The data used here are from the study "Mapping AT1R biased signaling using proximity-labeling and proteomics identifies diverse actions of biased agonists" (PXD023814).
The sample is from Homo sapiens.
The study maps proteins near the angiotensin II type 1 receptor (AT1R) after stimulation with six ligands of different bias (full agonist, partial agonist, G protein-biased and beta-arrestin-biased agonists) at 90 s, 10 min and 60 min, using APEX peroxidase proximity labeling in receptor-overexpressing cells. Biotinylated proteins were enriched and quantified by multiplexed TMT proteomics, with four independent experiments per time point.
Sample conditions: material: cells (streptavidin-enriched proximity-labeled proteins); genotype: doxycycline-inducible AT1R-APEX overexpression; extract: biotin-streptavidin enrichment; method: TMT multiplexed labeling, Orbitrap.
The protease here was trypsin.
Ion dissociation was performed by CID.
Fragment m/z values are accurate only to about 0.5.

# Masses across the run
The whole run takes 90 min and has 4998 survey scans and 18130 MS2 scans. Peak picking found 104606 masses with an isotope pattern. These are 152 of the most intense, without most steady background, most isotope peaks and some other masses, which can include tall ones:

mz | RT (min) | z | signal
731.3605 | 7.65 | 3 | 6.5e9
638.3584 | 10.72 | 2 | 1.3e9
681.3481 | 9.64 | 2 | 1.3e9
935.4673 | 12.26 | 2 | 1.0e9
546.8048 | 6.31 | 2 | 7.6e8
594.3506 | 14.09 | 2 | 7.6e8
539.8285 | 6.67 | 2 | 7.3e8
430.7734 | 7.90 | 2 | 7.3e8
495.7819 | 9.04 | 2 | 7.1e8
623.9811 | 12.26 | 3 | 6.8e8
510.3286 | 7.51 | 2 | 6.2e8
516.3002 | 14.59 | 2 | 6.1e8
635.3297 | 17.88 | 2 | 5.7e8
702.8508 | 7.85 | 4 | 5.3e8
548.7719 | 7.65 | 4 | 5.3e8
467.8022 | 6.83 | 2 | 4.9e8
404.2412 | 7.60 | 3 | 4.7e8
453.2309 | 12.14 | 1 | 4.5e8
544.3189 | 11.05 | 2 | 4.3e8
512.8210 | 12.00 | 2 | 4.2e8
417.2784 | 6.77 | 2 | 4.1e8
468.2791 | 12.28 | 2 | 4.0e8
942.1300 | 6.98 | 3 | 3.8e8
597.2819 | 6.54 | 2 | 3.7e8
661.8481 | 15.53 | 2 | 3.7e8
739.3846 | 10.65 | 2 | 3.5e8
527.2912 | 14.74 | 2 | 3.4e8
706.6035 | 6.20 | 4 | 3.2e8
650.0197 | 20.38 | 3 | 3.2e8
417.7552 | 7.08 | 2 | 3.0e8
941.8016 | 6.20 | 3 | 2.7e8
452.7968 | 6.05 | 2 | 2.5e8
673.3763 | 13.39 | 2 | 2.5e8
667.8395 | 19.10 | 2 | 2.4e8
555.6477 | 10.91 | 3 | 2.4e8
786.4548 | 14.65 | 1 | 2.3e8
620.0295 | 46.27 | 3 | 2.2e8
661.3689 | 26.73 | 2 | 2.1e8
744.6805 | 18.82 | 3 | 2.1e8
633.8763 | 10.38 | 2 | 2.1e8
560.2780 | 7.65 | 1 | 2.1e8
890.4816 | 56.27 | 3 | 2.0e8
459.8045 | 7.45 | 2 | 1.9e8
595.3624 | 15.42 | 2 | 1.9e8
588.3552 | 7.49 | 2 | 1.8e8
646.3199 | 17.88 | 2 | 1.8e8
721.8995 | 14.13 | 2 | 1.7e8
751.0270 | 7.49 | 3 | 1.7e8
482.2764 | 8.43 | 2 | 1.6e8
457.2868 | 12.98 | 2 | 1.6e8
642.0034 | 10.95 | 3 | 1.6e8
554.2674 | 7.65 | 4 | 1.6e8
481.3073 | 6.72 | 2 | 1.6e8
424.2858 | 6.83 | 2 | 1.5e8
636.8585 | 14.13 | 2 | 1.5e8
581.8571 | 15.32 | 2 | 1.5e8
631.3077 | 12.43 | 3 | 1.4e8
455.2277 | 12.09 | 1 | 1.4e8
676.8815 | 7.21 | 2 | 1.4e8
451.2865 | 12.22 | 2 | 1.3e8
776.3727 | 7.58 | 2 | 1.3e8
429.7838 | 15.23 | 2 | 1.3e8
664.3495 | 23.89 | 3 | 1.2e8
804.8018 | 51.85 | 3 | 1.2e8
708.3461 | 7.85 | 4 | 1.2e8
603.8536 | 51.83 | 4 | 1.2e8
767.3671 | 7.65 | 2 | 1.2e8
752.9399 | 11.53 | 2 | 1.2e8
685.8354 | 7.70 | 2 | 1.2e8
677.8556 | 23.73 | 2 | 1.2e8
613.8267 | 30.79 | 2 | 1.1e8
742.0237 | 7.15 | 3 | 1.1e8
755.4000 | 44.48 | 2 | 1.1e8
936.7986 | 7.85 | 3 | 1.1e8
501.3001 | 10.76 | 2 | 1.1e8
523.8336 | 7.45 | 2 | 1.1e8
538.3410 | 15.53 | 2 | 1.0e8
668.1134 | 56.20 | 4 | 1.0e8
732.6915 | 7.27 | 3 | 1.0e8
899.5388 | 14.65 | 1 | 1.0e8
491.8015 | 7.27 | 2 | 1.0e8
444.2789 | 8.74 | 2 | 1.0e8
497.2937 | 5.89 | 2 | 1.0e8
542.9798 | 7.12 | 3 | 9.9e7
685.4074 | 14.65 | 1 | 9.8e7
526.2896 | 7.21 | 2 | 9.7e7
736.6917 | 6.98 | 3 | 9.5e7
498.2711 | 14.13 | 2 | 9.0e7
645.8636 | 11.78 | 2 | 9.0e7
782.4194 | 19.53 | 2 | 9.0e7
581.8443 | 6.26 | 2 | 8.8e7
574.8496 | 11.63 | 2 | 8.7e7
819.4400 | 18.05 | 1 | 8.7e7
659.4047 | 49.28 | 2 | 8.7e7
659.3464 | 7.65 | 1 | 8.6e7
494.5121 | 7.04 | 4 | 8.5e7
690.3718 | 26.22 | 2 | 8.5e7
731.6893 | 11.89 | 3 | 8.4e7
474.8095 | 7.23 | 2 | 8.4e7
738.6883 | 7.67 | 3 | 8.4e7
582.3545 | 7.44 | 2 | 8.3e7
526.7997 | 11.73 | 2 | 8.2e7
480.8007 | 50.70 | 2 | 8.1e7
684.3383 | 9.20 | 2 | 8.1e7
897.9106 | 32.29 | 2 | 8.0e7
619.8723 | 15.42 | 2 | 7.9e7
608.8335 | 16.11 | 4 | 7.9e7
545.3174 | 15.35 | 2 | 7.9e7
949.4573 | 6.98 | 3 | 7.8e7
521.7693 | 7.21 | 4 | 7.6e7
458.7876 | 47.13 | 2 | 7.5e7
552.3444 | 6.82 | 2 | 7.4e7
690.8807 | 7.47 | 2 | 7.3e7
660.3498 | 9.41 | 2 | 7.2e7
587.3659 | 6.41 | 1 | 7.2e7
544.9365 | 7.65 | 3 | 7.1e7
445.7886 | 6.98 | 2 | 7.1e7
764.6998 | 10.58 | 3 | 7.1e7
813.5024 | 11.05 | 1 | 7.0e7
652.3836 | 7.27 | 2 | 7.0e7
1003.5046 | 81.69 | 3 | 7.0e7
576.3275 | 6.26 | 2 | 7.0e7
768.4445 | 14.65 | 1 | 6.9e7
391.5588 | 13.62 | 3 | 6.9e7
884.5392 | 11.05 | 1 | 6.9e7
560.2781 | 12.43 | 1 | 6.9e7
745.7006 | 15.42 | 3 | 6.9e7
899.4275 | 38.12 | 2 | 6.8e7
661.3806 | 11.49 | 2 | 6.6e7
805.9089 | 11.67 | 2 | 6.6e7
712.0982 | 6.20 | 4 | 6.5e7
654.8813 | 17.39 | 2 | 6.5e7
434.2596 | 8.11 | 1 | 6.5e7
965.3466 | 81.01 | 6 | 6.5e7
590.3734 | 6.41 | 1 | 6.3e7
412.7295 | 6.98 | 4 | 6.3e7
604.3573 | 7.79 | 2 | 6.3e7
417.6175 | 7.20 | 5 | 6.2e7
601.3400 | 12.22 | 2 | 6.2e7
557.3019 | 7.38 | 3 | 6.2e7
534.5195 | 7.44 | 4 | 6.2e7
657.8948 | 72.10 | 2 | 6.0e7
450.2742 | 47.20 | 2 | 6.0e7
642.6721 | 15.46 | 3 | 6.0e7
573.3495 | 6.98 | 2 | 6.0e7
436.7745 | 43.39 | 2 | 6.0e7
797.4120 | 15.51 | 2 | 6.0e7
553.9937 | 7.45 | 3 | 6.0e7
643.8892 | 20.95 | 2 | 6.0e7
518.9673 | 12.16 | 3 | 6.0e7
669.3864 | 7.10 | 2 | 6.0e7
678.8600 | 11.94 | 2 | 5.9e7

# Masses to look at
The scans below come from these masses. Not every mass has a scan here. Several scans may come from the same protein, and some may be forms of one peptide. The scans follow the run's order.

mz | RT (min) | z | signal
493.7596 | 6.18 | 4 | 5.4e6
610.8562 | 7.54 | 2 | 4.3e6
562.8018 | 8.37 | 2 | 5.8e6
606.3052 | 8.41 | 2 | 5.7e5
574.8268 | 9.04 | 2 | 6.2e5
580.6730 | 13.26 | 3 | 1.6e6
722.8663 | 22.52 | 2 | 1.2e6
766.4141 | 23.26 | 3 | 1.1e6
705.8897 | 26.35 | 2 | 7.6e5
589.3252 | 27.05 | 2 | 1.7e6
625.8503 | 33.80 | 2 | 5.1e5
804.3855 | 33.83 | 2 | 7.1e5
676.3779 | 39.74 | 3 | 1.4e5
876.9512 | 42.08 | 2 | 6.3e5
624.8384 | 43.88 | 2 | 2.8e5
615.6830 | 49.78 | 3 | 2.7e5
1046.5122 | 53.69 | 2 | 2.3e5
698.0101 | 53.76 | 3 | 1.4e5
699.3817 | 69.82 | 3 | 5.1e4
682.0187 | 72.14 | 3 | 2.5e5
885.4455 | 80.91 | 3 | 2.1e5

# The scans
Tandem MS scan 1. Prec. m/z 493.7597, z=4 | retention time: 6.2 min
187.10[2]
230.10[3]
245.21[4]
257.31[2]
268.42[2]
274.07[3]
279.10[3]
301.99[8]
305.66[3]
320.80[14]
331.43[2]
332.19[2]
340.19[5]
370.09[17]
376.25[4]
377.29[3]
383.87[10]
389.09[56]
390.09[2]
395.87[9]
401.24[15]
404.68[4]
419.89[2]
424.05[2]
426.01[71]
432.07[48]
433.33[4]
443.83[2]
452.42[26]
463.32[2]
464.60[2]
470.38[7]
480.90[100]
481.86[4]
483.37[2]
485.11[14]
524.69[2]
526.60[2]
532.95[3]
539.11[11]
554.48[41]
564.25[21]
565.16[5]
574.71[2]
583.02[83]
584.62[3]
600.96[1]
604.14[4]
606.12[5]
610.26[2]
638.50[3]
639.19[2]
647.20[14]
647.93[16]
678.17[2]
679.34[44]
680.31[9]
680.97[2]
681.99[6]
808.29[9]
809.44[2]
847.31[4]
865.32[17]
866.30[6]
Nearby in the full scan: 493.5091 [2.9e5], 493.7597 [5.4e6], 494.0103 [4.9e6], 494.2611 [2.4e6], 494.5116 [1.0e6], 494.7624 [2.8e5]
Peak identities: 376.25: y_1, 305.66: y_3^2, 383.87: y_4^2, 452.42: y_5^2, 480.90: y_6^2, 320.80: y_6^3, 554.48: y_7^2, 370.09: y_7^3, 583.02: y_8^2, 389.09: y_8^3, 647.20: y_9^2, 432.07: y_9^3, 401.24: b_2, 564.25: b_3, 679.34: b_4, 808.29: b_5, 865.32: b_6, 433.33: b_6^2, 681.99: b_10^2, 847.31: b_6-18, 565.16: b_3 M+1, 680.31: b_4 M+1, 809.44: b_5 M+1, 866.30: b_6 M+1
Proposed peptide: [+229.1629]-GNYDEGFGHRPHK[+229.1629]
Est. probability: 99%
From: LIM domain and actin-binding protein 1 (LIMA1, Q9UHB6)

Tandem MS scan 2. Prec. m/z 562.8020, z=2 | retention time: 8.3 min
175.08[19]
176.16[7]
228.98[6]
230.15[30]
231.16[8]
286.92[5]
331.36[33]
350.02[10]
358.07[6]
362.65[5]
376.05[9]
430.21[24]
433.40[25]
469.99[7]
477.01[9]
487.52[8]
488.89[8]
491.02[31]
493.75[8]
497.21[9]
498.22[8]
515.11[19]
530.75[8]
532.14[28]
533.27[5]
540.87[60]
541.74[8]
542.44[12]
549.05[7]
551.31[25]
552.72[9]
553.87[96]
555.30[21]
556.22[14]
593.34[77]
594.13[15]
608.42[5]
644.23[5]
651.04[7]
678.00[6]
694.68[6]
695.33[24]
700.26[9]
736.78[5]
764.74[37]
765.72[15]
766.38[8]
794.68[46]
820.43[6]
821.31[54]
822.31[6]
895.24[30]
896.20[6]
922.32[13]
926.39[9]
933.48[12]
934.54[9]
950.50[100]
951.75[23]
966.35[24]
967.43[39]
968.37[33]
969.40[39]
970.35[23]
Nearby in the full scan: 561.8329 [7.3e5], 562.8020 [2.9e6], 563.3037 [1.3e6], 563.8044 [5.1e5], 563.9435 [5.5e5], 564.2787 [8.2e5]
Peak identities: 175.08: y_1, 532.14: y_4, 695.33: y_5, 794.68: y_6, 331.36: b_1, 430.21: b_2, 593.34: b_3, 821.31: b_5, 950.50: b_6, 553.87: precursor-18^2, 533.27: y_4 M+1, 822.31: b_5 M+1
Proposed peptide: [+229.1629]-TVYPMER
Est. probability: 65%
Close rivals: anything else, 35%
From: LIM domain and actin-binding protein 1 (LIMA1, Q9UHB6) (or a close relative), if the peptide is right

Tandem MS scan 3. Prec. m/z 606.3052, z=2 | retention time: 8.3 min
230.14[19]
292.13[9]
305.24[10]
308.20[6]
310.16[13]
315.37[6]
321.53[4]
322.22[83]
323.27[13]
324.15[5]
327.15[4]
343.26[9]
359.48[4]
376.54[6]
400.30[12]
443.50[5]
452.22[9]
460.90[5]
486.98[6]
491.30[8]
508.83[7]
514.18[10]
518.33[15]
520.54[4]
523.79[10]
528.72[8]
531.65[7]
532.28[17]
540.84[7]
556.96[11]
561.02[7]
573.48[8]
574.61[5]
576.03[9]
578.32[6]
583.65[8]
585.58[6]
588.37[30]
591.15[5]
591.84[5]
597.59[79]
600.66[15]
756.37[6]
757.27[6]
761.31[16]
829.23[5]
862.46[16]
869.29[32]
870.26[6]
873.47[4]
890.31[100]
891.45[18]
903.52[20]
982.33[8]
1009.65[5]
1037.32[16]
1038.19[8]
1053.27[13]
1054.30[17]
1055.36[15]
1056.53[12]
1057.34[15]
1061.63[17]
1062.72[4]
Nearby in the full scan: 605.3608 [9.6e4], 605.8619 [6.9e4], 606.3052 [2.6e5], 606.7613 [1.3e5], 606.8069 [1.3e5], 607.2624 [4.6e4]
Peak identities: 322.22: y_2, 869.29: y_7, 343.26: b_1, 400.30: b_2, 514.18: b_3, 761.31: b_5, 890.31: b_6, 1037.32: b_7, 873.47: b_6-17, 315.37: a_1, 597.59: precursor-18^2, 870.26: y_7 M+1, 891.45: b_6 M+1, 1038.19: b_7 M+1
Proposed peptide: [+229.1629]-LGNSC[+57.0215]EFR
Est. probability: 95%
From: Double-stranded RNA-specific adenosine deaminase (ADAR, P55265)

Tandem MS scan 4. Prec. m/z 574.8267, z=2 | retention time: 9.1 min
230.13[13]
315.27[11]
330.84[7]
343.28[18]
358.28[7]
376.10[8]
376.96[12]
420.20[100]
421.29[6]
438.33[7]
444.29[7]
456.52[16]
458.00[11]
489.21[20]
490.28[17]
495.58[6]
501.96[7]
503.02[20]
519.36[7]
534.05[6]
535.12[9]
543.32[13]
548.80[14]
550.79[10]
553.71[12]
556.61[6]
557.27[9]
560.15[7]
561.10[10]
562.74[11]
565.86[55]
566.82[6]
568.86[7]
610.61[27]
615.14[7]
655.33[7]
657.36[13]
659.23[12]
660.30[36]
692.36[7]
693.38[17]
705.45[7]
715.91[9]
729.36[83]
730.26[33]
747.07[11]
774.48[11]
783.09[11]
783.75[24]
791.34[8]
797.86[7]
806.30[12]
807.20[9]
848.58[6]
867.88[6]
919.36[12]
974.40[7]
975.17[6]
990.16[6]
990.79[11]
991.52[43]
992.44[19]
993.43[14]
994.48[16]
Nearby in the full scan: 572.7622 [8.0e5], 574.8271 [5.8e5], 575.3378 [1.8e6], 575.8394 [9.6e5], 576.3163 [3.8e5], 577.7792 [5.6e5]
Peak identities: 420.20: y_4, 535.12: y_5, 693.38: y_7, 806.30: y_8, 343.28: b_1, 456.52: b_2, 543.32: b_3, 729.36: b_5, 974.40: b_8, 438.33: b_2-18, 315.27: a_1, 565.86: precursor-18^2, 421.29: y_4 M+1, 730.26: b_5 M+1
Proposed peptide: [+229.1629]-LLSADSASR
Est. probability: 99%
From: Ubiquitin carboxyl-terminal hydrolase 5 (USP5, P45974)

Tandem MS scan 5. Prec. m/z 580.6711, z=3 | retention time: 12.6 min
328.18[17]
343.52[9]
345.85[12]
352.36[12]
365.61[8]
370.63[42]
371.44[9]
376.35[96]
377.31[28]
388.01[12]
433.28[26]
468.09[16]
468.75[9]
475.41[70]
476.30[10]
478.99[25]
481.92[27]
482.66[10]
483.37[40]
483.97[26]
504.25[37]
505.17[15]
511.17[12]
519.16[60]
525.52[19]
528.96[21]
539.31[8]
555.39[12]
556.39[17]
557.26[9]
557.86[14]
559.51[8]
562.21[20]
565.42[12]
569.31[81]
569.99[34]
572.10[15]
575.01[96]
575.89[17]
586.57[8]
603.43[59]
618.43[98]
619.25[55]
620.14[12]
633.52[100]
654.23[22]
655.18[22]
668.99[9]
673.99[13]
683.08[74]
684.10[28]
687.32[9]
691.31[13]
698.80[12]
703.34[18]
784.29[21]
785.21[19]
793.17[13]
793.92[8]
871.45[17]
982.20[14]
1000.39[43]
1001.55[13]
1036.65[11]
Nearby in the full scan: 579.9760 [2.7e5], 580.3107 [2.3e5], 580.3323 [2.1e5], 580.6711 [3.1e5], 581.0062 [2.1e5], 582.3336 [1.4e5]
Peak identities: 376.35: y_1, 475.41: y_2, 603.43: y_3, 370.63: y_4^2, 478.99: y_6^2, 698.80: y_10^2, 556.39: b_3, 784.29: b_5, 871.45: b_6, 1000.39: b_7, 569.31: b_8^2, 633.52: b_9^2, 683.08: b_10^2, 539.31: b_3-17, 575.01: precursor-18^3, 377.31: y_1 M+1, 476.30: y_2 M+1, 1001.55: b_7 M+1
Proposed peptide: [+229.1629]-NVLVESEHQVK[+229.1629]
Est. probability: 90%
From: Tyrosine-protein kinase JAK1 (JAK1, P23458)

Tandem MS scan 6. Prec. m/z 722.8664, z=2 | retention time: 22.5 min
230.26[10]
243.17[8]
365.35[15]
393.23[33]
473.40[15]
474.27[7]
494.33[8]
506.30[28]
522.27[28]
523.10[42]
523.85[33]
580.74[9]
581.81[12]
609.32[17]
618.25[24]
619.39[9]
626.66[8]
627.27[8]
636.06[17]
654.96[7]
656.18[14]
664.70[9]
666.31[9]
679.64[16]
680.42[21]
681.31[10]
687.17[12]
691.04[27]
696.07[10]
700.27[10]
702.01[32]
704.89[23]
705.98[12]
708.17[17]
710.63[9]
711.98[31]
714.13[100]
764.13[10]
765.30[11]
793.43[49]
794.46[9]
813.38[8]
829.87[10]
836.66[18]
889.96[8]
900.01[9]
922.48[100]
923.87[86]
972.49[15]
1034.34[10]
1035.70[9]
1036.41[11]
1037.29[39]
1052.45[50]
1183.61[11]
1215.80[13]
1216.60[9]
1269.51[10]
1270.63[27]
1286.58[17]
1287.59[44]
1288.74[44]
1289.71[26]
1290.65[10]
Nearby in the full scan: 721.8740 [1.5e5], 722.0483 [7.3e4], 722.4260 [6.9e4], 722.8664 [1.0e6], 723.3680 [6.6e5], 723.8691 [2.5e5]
Peak identities: 523.10: y_4, 765.30: y_6, 1052.45: y_9, 393.23: b_1, 522.27: b_2, 609.32: b_3, 680.42: b_4, 793.43: b_5, 922.48: b_6, 1036.41: b_7, 1183.61: b_8, 1270.63: b_9, 365.35: a_1, 494.33: a_2, 714.13: precursor-18^2, 681.31: b_4 M+1, 794.46: b_5 M+1
Proposed peptide: [+229.1629]-YESALENFSR
Est. probability: 99%
From: Centrosomal protein of 192 kDa (CEP192, Q8TEP8)

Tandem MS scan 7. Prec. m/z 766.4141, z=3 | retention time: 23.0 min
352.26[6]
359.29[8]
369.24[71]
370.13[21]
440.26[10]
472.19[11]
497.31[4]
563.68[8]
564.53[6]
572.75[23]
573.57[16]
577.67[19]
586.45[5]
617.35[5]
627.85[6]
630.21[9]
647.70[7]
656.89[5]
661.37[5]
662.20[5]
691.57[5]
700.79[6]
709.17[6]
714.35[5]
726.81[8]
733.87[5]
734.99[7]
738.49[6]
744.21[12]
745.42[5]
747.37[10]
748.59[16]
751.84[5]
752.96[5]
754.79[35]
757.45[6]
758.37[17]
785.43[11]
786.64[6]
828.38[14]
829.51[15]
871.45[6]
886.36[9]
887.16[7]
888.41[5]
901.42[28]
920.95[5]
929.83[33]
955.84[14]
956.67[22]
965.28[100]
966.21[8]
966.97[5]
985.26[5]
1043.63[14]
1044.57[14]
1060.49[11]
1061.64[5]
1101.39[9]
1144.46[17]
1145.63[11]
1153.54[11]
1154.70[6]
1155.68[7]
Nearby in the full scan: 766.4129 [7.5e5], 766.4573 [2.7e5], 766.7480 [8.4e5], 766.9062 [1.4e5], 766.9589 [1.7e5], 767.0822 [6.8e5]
Peak identities: 369.24: y_3, 440.26: y_4, 497.31: y_5, 1153.54: y_12, 577.67: y_12^2, 627.85: y_13^2, 630.21: b_4, 828.38: b_6, 1043.63: b_8, 1144.46: b_9, 656.89: b_11^2, 901.42: b_16^2, 929.83: b_17^2, 965.28: b_18^2, 370.13: y_3 M+1, 1145.63: b_9 M+1, 1154.70: y_12 M+1
Proposed peptide: [+229.1629]-AISEVVSQTPASTTQAGAPPR
Est. probability: 90%
From: Calpastatin (CAST, P20810)

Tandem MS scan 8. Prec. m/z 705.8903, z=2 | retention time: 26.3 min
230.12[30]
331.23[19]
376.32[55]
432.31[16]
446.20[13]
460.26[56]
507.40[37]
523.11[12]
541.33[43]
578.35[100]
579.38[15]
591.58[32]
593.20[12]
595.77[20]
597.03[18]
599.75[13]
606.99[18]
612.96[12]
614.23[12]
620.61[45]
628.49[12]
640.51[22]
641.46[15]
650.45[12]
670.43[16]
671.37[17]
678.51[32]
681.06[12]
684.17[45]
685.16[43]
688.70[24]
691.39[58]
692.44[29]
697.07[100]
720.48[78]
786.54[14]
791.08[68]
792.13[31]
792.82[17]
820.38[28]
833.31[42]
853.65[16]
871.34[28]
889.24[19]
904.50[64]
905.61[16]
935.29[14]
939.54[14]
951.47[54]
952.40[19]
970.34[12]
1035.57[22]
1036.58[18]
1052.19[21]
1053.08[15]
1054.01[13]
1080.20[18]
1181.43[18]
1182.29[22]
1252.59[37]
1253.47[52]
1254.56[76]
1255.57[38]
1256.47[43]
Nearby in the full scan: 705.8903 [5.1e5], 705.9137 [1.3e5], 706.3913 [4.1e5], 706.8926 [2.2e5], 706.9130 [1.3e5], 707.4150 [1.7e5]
Peak identities: 376.32: y_1, 507.40: y_2, 578.35: y_3, 691.39: y_4, 820.38: y_5, 951.47: y_6, 331.23: b_1, 460.26: b_2, 720.48: b_4, 833.31: b_5, 904.50: b_6, 1035.57: b_7, 432.31: a_2, 697.07: precursor-18^2, 579.38: y_3 M+1, 692.44: y_4 M+1, 905.61: b_6 M+1, 952.40: y_6 M+1, 1036.58: b_7 M+1
Proposed peptide: [+229.1629]-TEMEIAMK[+229.1629]
Est. probability: 99%
From: RUN and FYVE domain-containing protein 1 (RUFY1, Q96T51)

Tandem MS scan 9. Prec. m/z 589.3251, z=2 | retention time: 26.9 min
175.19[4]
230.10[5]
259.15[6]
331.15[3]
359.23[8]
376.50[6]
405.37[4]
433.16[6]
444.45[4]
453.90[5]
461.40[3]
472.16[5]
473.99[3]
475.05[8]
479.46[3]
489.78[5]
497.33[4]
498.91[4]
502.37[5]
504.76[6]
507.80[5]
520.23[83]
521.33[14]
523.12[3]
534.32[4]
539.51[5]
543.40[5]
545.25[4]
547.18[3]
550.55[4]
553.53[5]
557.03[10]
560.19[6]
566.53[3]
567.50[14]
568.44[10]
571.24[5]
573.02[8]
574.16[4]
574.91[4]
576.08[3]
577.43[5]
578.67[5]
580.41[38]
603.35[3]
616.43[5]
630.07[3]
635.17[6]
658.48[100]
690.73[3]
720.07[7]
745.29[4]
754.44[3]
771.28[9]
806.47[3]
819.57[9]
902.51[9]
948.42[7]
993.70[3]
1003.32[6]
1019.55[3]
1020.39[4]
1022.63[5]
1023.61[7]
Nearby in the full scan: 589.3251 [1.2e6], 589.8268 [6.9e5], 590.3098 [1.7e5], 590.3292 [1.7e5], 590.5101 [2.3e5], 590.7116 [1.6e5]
Peak identities: 175.19: y_1, 520.23: y_4, 819.57: y_7, 359.23: b_1, 543.40: b_3, 658.48: b_4, 771.28: b_5, 902.51: b_6, 259.15: y_2-17, 502.37: y_4-18, 331.15: a_1, 444.45: a_2, 580.41: precursor-18^2, 521.33: y_4 M+1
Proposed peptide: [+229.1629]-ELADLMTR
Est. probability: 99%
From: Tyrosine-protein kinase JAK1 (JAK1, P23458)

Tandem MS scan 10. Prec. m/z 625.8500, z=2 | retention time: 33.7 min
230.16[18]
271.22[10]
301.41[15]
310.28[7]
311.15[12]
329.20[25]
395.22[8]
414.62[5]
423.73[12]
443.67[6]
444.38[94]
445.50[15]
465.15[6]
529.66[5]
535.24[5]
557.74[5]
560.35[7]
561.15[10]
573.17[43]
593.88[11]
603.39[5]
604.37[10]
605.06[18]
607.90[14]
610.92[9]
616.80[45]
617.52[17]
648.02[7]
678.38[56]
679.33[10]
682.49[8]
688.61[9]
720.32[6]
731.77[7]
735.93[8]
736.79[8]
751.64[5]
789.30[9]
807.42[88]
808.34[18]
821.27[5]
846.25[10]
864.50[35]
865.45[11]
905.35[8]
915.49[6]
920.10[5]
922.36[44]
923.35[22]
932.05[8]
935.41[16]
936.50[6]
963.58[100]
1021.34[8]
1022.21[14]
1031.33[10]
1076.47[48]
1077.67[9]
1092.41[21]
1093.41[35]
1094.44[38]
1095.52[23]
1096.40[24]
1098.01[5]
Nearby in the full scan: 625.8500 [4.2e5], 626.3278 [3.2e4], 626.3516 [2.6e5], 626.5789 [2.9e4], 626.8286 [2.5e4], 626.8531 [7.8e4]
Peak identities: 444.38: y_4, 678.38: y_6, 807.42: y_7, 922.36: y_8, 329.20: b_1, 573.17: b_3, 720.32: b_4, 864.50: b_6, 963.58: b_7, 1076.47: b_8, 271.22: y_2-17, 905.35: y_8-17, 301.41: a_1, 789.30: b_5-18 or y_7-18, 616.80: precursor-18^2, 445.50: y_4 M+1, 679.33: y_6 M+1, 808.34: y_7 M+1, 865.45: b_6 M+1, 923.35: y_8 M+1, 1077.67: b_8 M+1
Proposed peptide: [+229.1629]-VDEFSGVLR
Est. probability: 99%
From: Sacsin (SACS, Q9NZJ4)

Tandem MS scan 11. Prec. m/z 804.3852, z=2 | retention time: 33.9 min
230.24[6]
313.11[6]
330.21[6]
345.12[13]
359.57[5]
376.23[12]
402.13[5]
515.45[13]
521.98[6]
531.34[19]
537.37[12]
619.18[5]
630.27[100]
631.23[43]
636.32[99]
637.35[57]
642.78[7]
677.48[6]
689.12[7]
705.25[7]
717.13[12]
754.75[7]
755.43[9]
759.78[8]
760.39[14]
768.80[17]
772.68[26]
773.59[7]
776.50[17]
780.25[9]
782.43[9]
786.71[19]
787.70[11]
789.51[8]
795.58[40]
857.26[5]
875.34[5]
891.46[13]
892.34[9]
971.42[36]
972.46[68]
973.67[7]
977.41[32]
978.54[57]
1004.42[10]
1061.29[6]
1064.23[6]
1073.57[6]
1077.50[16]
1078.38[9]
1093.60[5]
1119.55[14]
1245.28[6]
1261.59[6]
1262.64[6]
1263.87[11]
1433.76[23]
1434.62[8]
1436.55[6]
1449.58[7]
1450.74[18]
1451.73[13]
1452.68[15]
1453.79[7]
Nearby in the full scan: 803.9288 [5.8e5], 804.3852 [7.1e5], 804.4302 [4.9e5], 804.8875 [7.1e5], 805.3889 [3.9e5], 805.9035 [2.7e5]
Peak identities: 705.25: y_7, 891.46: y_8, 1077.50: y_9, 345.12: b_1, 402.13: b_2, 531.34: b_3, 717.13: b_4, 1004.42: b_6, 1261.59: b_9, 1433.76: b_11, 330.21: y_3-17, 875.34: a_5, 795.58: precursor-18^2, 892.34: y_8 M+1, 1078.38: y_9 M+1, 1262.64: b_9 M+1, 1434.62: b_11 M+1
Proposed peptide: [+229.1629]-DGEWWTGSIGDR
Est. probability: 90%
From: Intersectin-2 (ITSN2, Q9NZM3)

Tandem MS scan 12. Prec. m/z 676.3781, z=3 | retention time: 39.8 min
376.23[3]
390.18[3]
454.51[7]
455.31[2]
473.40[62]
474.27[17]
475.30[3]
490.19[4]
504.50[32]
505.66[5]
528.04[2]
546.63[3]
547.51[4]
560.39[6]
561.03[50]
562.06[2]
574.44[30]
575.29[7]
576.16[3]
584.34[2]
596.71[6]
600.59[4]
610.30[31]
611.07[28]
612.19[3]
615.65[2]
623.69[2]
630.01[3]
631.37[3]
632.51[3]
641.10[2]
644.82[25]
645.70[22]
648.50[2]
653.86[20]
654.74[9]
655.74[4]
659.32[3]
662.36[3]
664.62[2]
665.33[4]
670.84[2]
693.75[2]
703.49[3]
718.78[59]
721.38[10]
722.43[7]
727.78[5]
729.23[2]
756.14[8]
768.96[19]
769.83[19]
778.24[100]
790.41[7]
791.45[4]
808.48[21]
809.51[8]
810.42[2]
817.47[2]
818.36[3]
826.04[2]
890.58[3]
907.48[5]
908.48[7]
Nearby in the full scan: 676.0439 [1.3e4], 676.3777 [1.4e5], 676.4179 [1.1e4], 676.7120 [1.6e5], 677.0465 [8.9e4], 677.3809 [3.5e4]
Peak identities: 376.23: y_1, 473.40: y_2, 574.44: y_3, 721.38: y_4, 808.48: y_5, 560.39: y_8^2, 908.48: b_6, 504.50: b_7^2, 561.03: b_8^2, 610.30: b_9^2, 653.86: b_10^2, 778.24: b_12^2, 703.49: y_4-18, 644.82: b_10-18^2, 768.96: b_12-18^2, 474.27: y_2 M+1, 575.29: y_3 M+1, 809.51: y_5 M+1
Proposed peptide: [+229.1629]-PGEEHEVIVSFTPK[+229.1629]
Est. probability: 99%
From: Centrosomal protein of 192 kDa (CEP192, Q8TEP8)

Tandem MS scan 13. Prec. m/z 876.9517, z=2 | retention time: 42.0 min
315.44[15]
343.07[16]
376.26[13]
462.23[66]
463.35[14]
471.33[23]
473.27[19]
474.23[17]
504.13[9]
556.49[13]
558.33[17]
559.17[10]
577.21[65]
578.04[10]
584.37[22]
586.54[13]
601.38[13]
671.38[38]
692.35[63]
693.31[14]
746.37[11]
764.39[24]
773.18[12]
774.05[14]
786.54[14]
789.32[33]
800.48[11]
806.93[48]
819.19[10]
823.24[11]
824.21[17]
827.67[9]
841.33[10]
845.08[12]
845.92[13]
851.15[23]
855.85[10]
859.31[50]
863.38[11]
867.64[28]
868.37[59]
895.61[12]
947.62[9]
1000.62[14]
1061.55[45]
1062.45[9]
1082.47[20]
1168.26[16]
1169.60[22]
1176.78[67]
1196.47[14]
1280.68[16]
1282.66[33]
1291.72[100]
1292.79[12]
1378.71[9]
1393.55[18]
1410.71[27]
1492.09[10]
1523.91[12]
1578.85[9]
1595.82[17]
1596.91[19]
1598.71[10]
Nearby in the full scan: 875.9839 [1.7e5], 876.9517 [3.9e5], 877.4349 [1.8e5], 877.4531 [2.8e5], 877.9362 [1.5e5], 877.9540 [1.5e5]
Peak identities: 462.23: y_4, 577.21: y_5, 692.35: y_6, 1082.47: y_9, 1169.60: y_10, 1282.66: y_11, 1410.71: y_12, 343.07: b_1, 471.33: b_2, 584.37: b_3, 671.38: b_4, 1061.55: b_7, 1176.78: b_8, 1291.72: b_9, 1378.71: b_10, 1578.85: b_12, 1393.55: y_12-17, 800.48: b_5-18, 315.44: a_1, 556.49: a_3, 868.37: precursor-18^2, 463.35: y_4 M+1, 578.04: y_5 M+1, 693.31: y_6 M+1, 1062.45: b_7 M+1, 1292.79: b_9 M+1
Proposed peptide: [+229.1629]-LQLSFQDDDSISR
Est. probability: 99%
From: Centrosomal protein of 192 kDa (CEP192, Q8TEP8)

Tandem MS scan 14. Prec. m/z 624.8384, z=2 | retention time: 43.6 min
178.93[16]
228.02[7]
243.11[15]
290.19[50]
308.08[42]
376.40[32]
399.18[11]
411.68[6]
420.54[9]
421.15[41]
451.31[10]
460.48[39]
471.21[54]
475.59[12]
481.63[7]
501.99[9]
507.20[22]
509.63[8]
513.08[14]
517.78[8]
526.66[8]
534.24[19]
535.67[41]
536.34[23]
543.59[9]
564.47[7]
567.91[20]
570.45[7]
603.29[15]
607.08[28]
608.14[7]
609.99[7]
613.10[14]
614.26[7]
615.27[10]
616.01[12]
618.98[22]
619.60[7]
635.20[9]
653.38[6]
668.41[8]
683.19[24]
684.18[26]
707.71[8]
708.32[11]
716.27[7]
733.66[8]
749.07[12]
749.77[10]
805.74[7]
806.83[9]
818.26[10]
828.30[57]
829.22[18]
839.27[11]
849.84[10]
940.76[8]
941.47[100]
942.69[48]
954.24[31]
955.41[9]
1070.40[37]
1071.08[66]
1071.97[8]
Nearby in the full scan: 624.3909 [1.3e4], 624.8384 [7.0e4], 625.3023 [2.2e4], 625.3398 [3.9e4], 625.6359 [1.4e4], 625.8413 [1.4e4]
Peak identities: 178.93: y_1, 308.08: y_2, 421.15: y_3, 534.24: y_4, 635.20: y_5, 513.08: b_3, 828.30: b_6, 941.47: b_7, 1070.40: b_8, 616.01: precursor-18^2, 829.22: b_6 M+1
Proposed peptide: [+229.1629]-SPVTTLLEC[+57.0215]
Est. probability: 99%
From: Double-stranded RNA-specific adenosine deaminase (ADAR, P55265)

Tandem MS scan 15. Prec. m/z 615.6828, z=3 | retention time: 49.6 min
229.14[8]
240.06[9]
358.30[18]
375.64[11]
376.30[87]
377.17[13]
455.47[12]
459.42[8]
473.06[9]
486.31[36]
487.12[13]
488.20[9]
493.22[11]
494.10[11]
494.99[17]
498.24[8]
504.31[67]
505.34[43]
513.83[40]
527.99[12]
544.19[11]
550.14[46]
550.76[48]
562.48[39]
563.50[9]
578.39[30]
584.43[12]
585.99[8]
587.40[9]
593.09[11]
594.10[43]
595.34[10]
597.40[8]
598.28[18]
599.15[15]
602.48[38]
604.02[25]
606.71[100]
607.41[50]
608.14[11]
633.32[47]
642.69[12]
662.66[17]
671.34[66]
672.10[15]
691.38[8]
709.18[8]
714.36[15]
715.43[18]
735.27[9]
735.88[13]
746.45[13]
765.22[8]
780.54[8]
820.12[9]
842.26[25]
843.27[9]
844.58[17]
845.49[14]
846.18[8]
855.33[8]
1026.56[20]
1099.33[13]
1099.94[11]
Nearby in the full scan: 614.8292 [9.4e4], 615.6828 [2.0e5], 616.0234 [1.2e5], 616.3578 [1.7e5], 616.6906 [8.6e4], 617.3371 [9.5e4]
Peak identities: 376.30: y_1, 504.31: y_2, 633.32: y_3, 746.45: y_4, 714.36: b_4, 550.76: b_7^2, 606.71: b_8^2, 671.34: b_9^2, 735.88: b_10^2, 486.31: b_6^2 or y_2-18, 377.17: y_1 M+1
Proposed peptide: [+229.1629]-IEELQEQLEQK[+229.1629]
Est. probability: 99%
From: Protein Hook homolog 1 (HOOK1, Q9UJC3)

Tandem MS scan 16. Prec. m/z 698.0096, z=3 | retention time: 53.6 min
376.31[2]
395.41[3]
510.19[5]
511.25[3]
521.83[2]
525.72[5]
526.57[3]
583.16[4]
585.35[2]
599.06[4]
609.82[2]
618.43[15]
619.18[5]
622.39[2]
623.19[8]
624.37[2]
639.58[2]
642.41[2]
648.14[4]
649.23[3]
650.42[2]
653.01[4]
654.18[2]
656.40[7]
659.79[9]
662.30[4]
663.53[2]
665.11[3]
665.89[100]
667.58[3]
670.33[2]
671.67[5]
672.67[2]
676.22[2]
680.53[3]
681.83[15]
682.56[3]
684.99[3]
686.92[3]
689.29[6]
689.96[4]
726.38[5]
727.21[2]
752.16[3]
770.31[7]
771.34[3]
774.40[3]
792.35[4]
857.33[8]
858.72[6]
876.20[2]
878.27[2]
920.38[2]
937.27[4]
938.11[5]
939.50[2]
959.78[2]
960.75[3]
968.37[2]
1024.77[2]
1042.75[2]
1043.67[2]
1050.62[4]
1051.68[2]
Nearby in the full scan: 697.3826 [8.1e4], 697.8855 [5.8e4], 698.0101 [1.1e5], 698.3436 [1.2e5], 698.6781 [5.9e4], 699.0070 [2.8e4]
Peak identities: 510.19: y_4, 623.19: y_5, 770.31: y_6, 857.33: y_7, 659.79: y_11^2, 774.40: b_6, 937.27: b_7, 618.43: b_10^2, 624.37: y_5 M+1, 771.34: y_6 M+1
Proposed peptide: [+229.1629]-GVEGSDYINASFLDGYR
Est. probability: 85%
Close rivals: [+229.1629]-GVEGSDYINASFIDGYR, 5%
These differ only by I and L, which have the same mass.
From: Receptor-type tyrosine-protein phosphatase F (PTPRF, P10586) (or a close relative)

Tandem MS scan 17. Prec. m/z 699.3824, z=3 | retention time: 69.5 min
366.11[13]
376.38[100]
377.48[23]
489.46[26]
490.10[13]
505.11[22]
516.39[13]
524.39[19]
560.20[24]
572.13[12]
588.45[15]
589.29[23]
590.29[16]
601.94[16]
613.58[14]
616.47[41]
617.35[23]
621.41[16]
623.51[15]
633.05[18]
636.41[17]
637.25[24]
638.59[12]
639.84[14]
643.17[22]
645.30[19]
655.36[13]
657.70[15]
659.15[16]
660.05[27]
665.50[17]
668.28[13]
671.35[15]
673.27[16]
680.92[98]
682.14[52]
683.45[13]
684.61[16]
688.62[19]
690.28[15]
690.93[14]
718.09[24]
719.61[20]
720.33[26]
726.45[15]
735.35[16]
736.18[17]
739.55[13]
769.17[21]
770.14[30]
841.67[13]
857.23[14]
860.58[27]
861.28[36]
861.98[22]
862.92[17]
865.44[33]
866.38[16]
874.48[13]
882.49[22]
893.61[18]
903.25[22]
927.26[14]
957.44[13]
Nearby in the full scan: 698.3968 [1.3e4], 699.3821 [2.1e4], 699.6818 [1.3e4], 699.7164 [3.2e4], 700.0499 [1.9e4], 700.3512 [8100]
Peak identities: nothing assigned
Proposed peptide: none found

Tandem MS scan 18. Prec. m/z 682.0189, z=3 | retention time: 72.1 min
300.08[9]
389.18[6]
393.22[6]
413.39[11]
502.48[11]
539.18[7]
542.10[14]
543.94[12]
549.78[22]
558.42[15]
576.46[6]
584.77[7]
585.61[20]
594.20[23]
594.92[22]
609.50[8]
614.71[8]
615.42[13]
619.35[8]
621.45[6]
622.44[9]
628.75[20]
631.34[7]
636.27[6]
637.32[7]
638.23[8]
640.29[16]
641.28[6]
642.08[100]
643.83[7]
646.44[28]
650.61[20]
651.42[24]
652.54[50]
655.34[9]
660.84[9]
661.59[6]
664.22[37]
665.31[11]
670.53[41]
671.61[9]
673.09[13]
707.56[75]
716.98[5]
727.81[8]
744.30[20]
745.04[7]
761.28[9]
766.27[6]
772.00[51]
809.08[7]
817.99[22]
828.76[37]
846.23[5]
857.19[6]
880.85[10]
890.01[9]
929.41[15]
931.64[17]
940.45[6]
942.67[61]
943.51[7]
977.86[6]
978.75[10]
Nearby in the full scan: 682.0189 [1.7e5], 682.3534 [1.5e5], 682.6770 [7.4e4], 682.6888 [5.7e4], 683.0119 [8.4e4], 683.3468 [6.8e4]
Peak identities: 389.18: y_4, 502.48: y_5, 631.34: y_6, 744.30: y_7, 636.27: b_4, 543.94: b_8^2, 594.20: b_9^2, 707.56: b_11^2, 772.00: b_12^2, 828.76: b_13^2, 942.67: b_15^2, 642.08: b_10-18^2
Proposed peptide: [+229.1629]-ATYATSDFTLLELNNAA
Est. probability: 90%
From: Protease 1 (P15636, Achromobacter lyticus), a common contaminant

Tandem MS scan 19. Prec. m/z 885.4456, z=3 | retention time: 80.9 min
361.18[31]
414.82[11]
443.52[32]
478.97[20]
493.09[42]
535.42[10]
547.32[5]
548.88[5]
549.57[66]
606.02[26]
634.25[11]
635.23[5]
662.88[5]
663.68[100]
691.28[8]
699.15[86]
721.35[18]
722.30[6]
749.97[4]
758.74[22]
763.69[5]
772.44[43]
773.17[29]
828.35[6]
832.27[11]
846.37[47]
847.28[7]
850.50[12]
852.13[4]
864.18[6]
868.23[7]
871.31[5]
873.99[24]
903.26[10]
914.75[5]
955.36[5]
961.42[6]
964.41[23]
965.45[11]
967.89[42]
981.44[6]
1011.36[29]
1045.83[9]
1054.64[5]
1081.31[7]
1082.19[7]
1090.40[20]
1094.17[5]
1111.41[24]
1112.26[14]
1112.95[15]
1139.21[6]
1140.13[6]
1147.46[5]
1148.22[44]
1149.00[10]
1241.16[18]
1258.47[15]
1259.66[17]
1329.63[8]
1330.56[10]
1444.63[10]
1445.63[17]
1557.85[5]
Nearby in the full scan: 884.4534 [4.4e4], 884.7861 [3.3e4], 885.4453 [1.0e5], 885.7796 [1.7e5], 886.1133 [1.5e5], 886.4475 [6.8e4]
Peak identities: 361.18: y_2, 547.32: y_4, 634.25: y_5, 721.35: y_6, 850.50: y_7, 964.41: y_8, 1111.41: y_9, 1258.47: y_10, 1329.63: y_11, 1444.63: y_12, 691.28: b_4, 828.35: b_5, 414.82: b_5^2, 443.52: b_6^2, 493.09: b_7^2, 549.57: b_8^2, 606.02: b_9^2, 663.68: b_10^2, 699.15: b_11^2, 772.44: b_12^2, 846.37: b_13^2, 903.26: b_14^2, 967.89: b_15^2, 1011.36: b_16^2, 1054.64: b_17^2, 1090.40: b_18^2, 832.27: y_7-18, 635.23: y_5 M+1, 722.30: y_6 M+1, 965.45: y_8 M+1, 1112.26: y_9 M+1
Proposed peptide: [+229.1629]-NVTFHGVLLDAFFNESSADWR
Est. probability: 99%
From: Fatty acid synthase (FASN, P49327)

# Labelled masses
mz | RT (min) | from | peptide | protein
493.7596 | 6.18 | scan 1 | [+229.1629]-GNYDEGFGHRPHK[+229.1629] | LIMA1
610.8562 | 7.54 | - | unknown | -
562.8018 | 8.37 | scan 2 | [+229.1629]-TVYPMER (uncertain) | LIMA1 (or a close relative), if the peptide is right
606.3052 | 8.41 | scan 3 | [+229.1629]-LGNSC[+57.0215]EFR | ADAR
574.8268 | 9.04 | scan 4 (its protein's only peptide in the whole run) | [+229.1629]-LLSADSASR | USP5 (rests on one peptide)
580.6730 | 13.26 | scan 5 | [+229.1629]-NVLVESEHQVK[+229.1629] | JAK1
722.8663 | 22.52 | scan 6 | [+229.1629]-YESALENFSR | CEP192
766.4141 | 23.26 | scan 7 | [+229.1629]-AISEVVSQTPASTTQAGAPPR | CAST
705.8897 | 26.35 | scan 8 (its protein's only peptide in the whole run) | [+229.1629]-TEMEIAMK[+229.1629] | RUFY1 (rests on one peptide)
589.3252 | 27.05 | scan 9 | [+229.1629]-ELADLMTR | JAK1
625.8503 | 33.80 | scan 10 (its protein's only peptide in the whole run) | [+229.1629]-VDEFSGVLR | SACS (rests on one peptide)
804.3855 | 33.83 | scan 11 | [+229.1629]-DGEWWTGSIGDR | ITSN2
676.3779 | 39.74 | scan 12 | [+229.1629]-PGEEHEVIVSFTPK[+229.1629] | CEP192
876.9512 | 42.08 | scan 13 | [+229.1629]-LQLSFQDDDSISR | CEP192
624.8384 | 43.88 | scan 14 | [+229.1629]-SPVTTLLEC[+57.0215] | ADAR
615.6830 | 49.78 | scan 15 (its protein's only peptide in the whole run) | [+229.1629]-IEELQEQLEQK[+229.1629] | HOOK1 (rests on one peptide)
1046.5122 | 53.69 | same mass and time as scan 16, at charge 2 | [+229.1629]-GVEGSDYINASFLDGYR | PTPRF (or a close relative)
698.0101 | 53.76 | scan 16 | [+229.1629]-GVEGSDYINASFLDGYR | PTPRF (or a close relative)
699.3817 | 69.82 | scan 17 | unknown | -
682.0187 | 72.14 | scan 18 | [+229.1629]-ATYATSDFTLLELNNAA | Protease 1 (P15636) of Achromobacter lyticus, a contaminant
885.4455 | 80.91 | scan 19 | [+229.1629]-NVTFHGVLLDAFFNESSADWR | FASN

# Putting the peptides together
- Scans 3 and 14: 2 peptides of Double-stranded RNA-specific adenosine deaminase (ADAR, P55265). These scans cover residues 614-622 and 626-633 of its 1226 residues.
- Scans 5 and 9: 2 peptides of Tyrosine-protein kinase JAK1 (JAK1, P23458). These scans cover residues 819-826 and 1008-1018 of its 1154 residues.
- Scans 6, 12 and 13: 3 peptides of Centrosomal protein of 192 kDa (CEP192, Q8TEP8). These scans cover residues 89-101, 793-802 and 1704-1717 of its 2537 residues.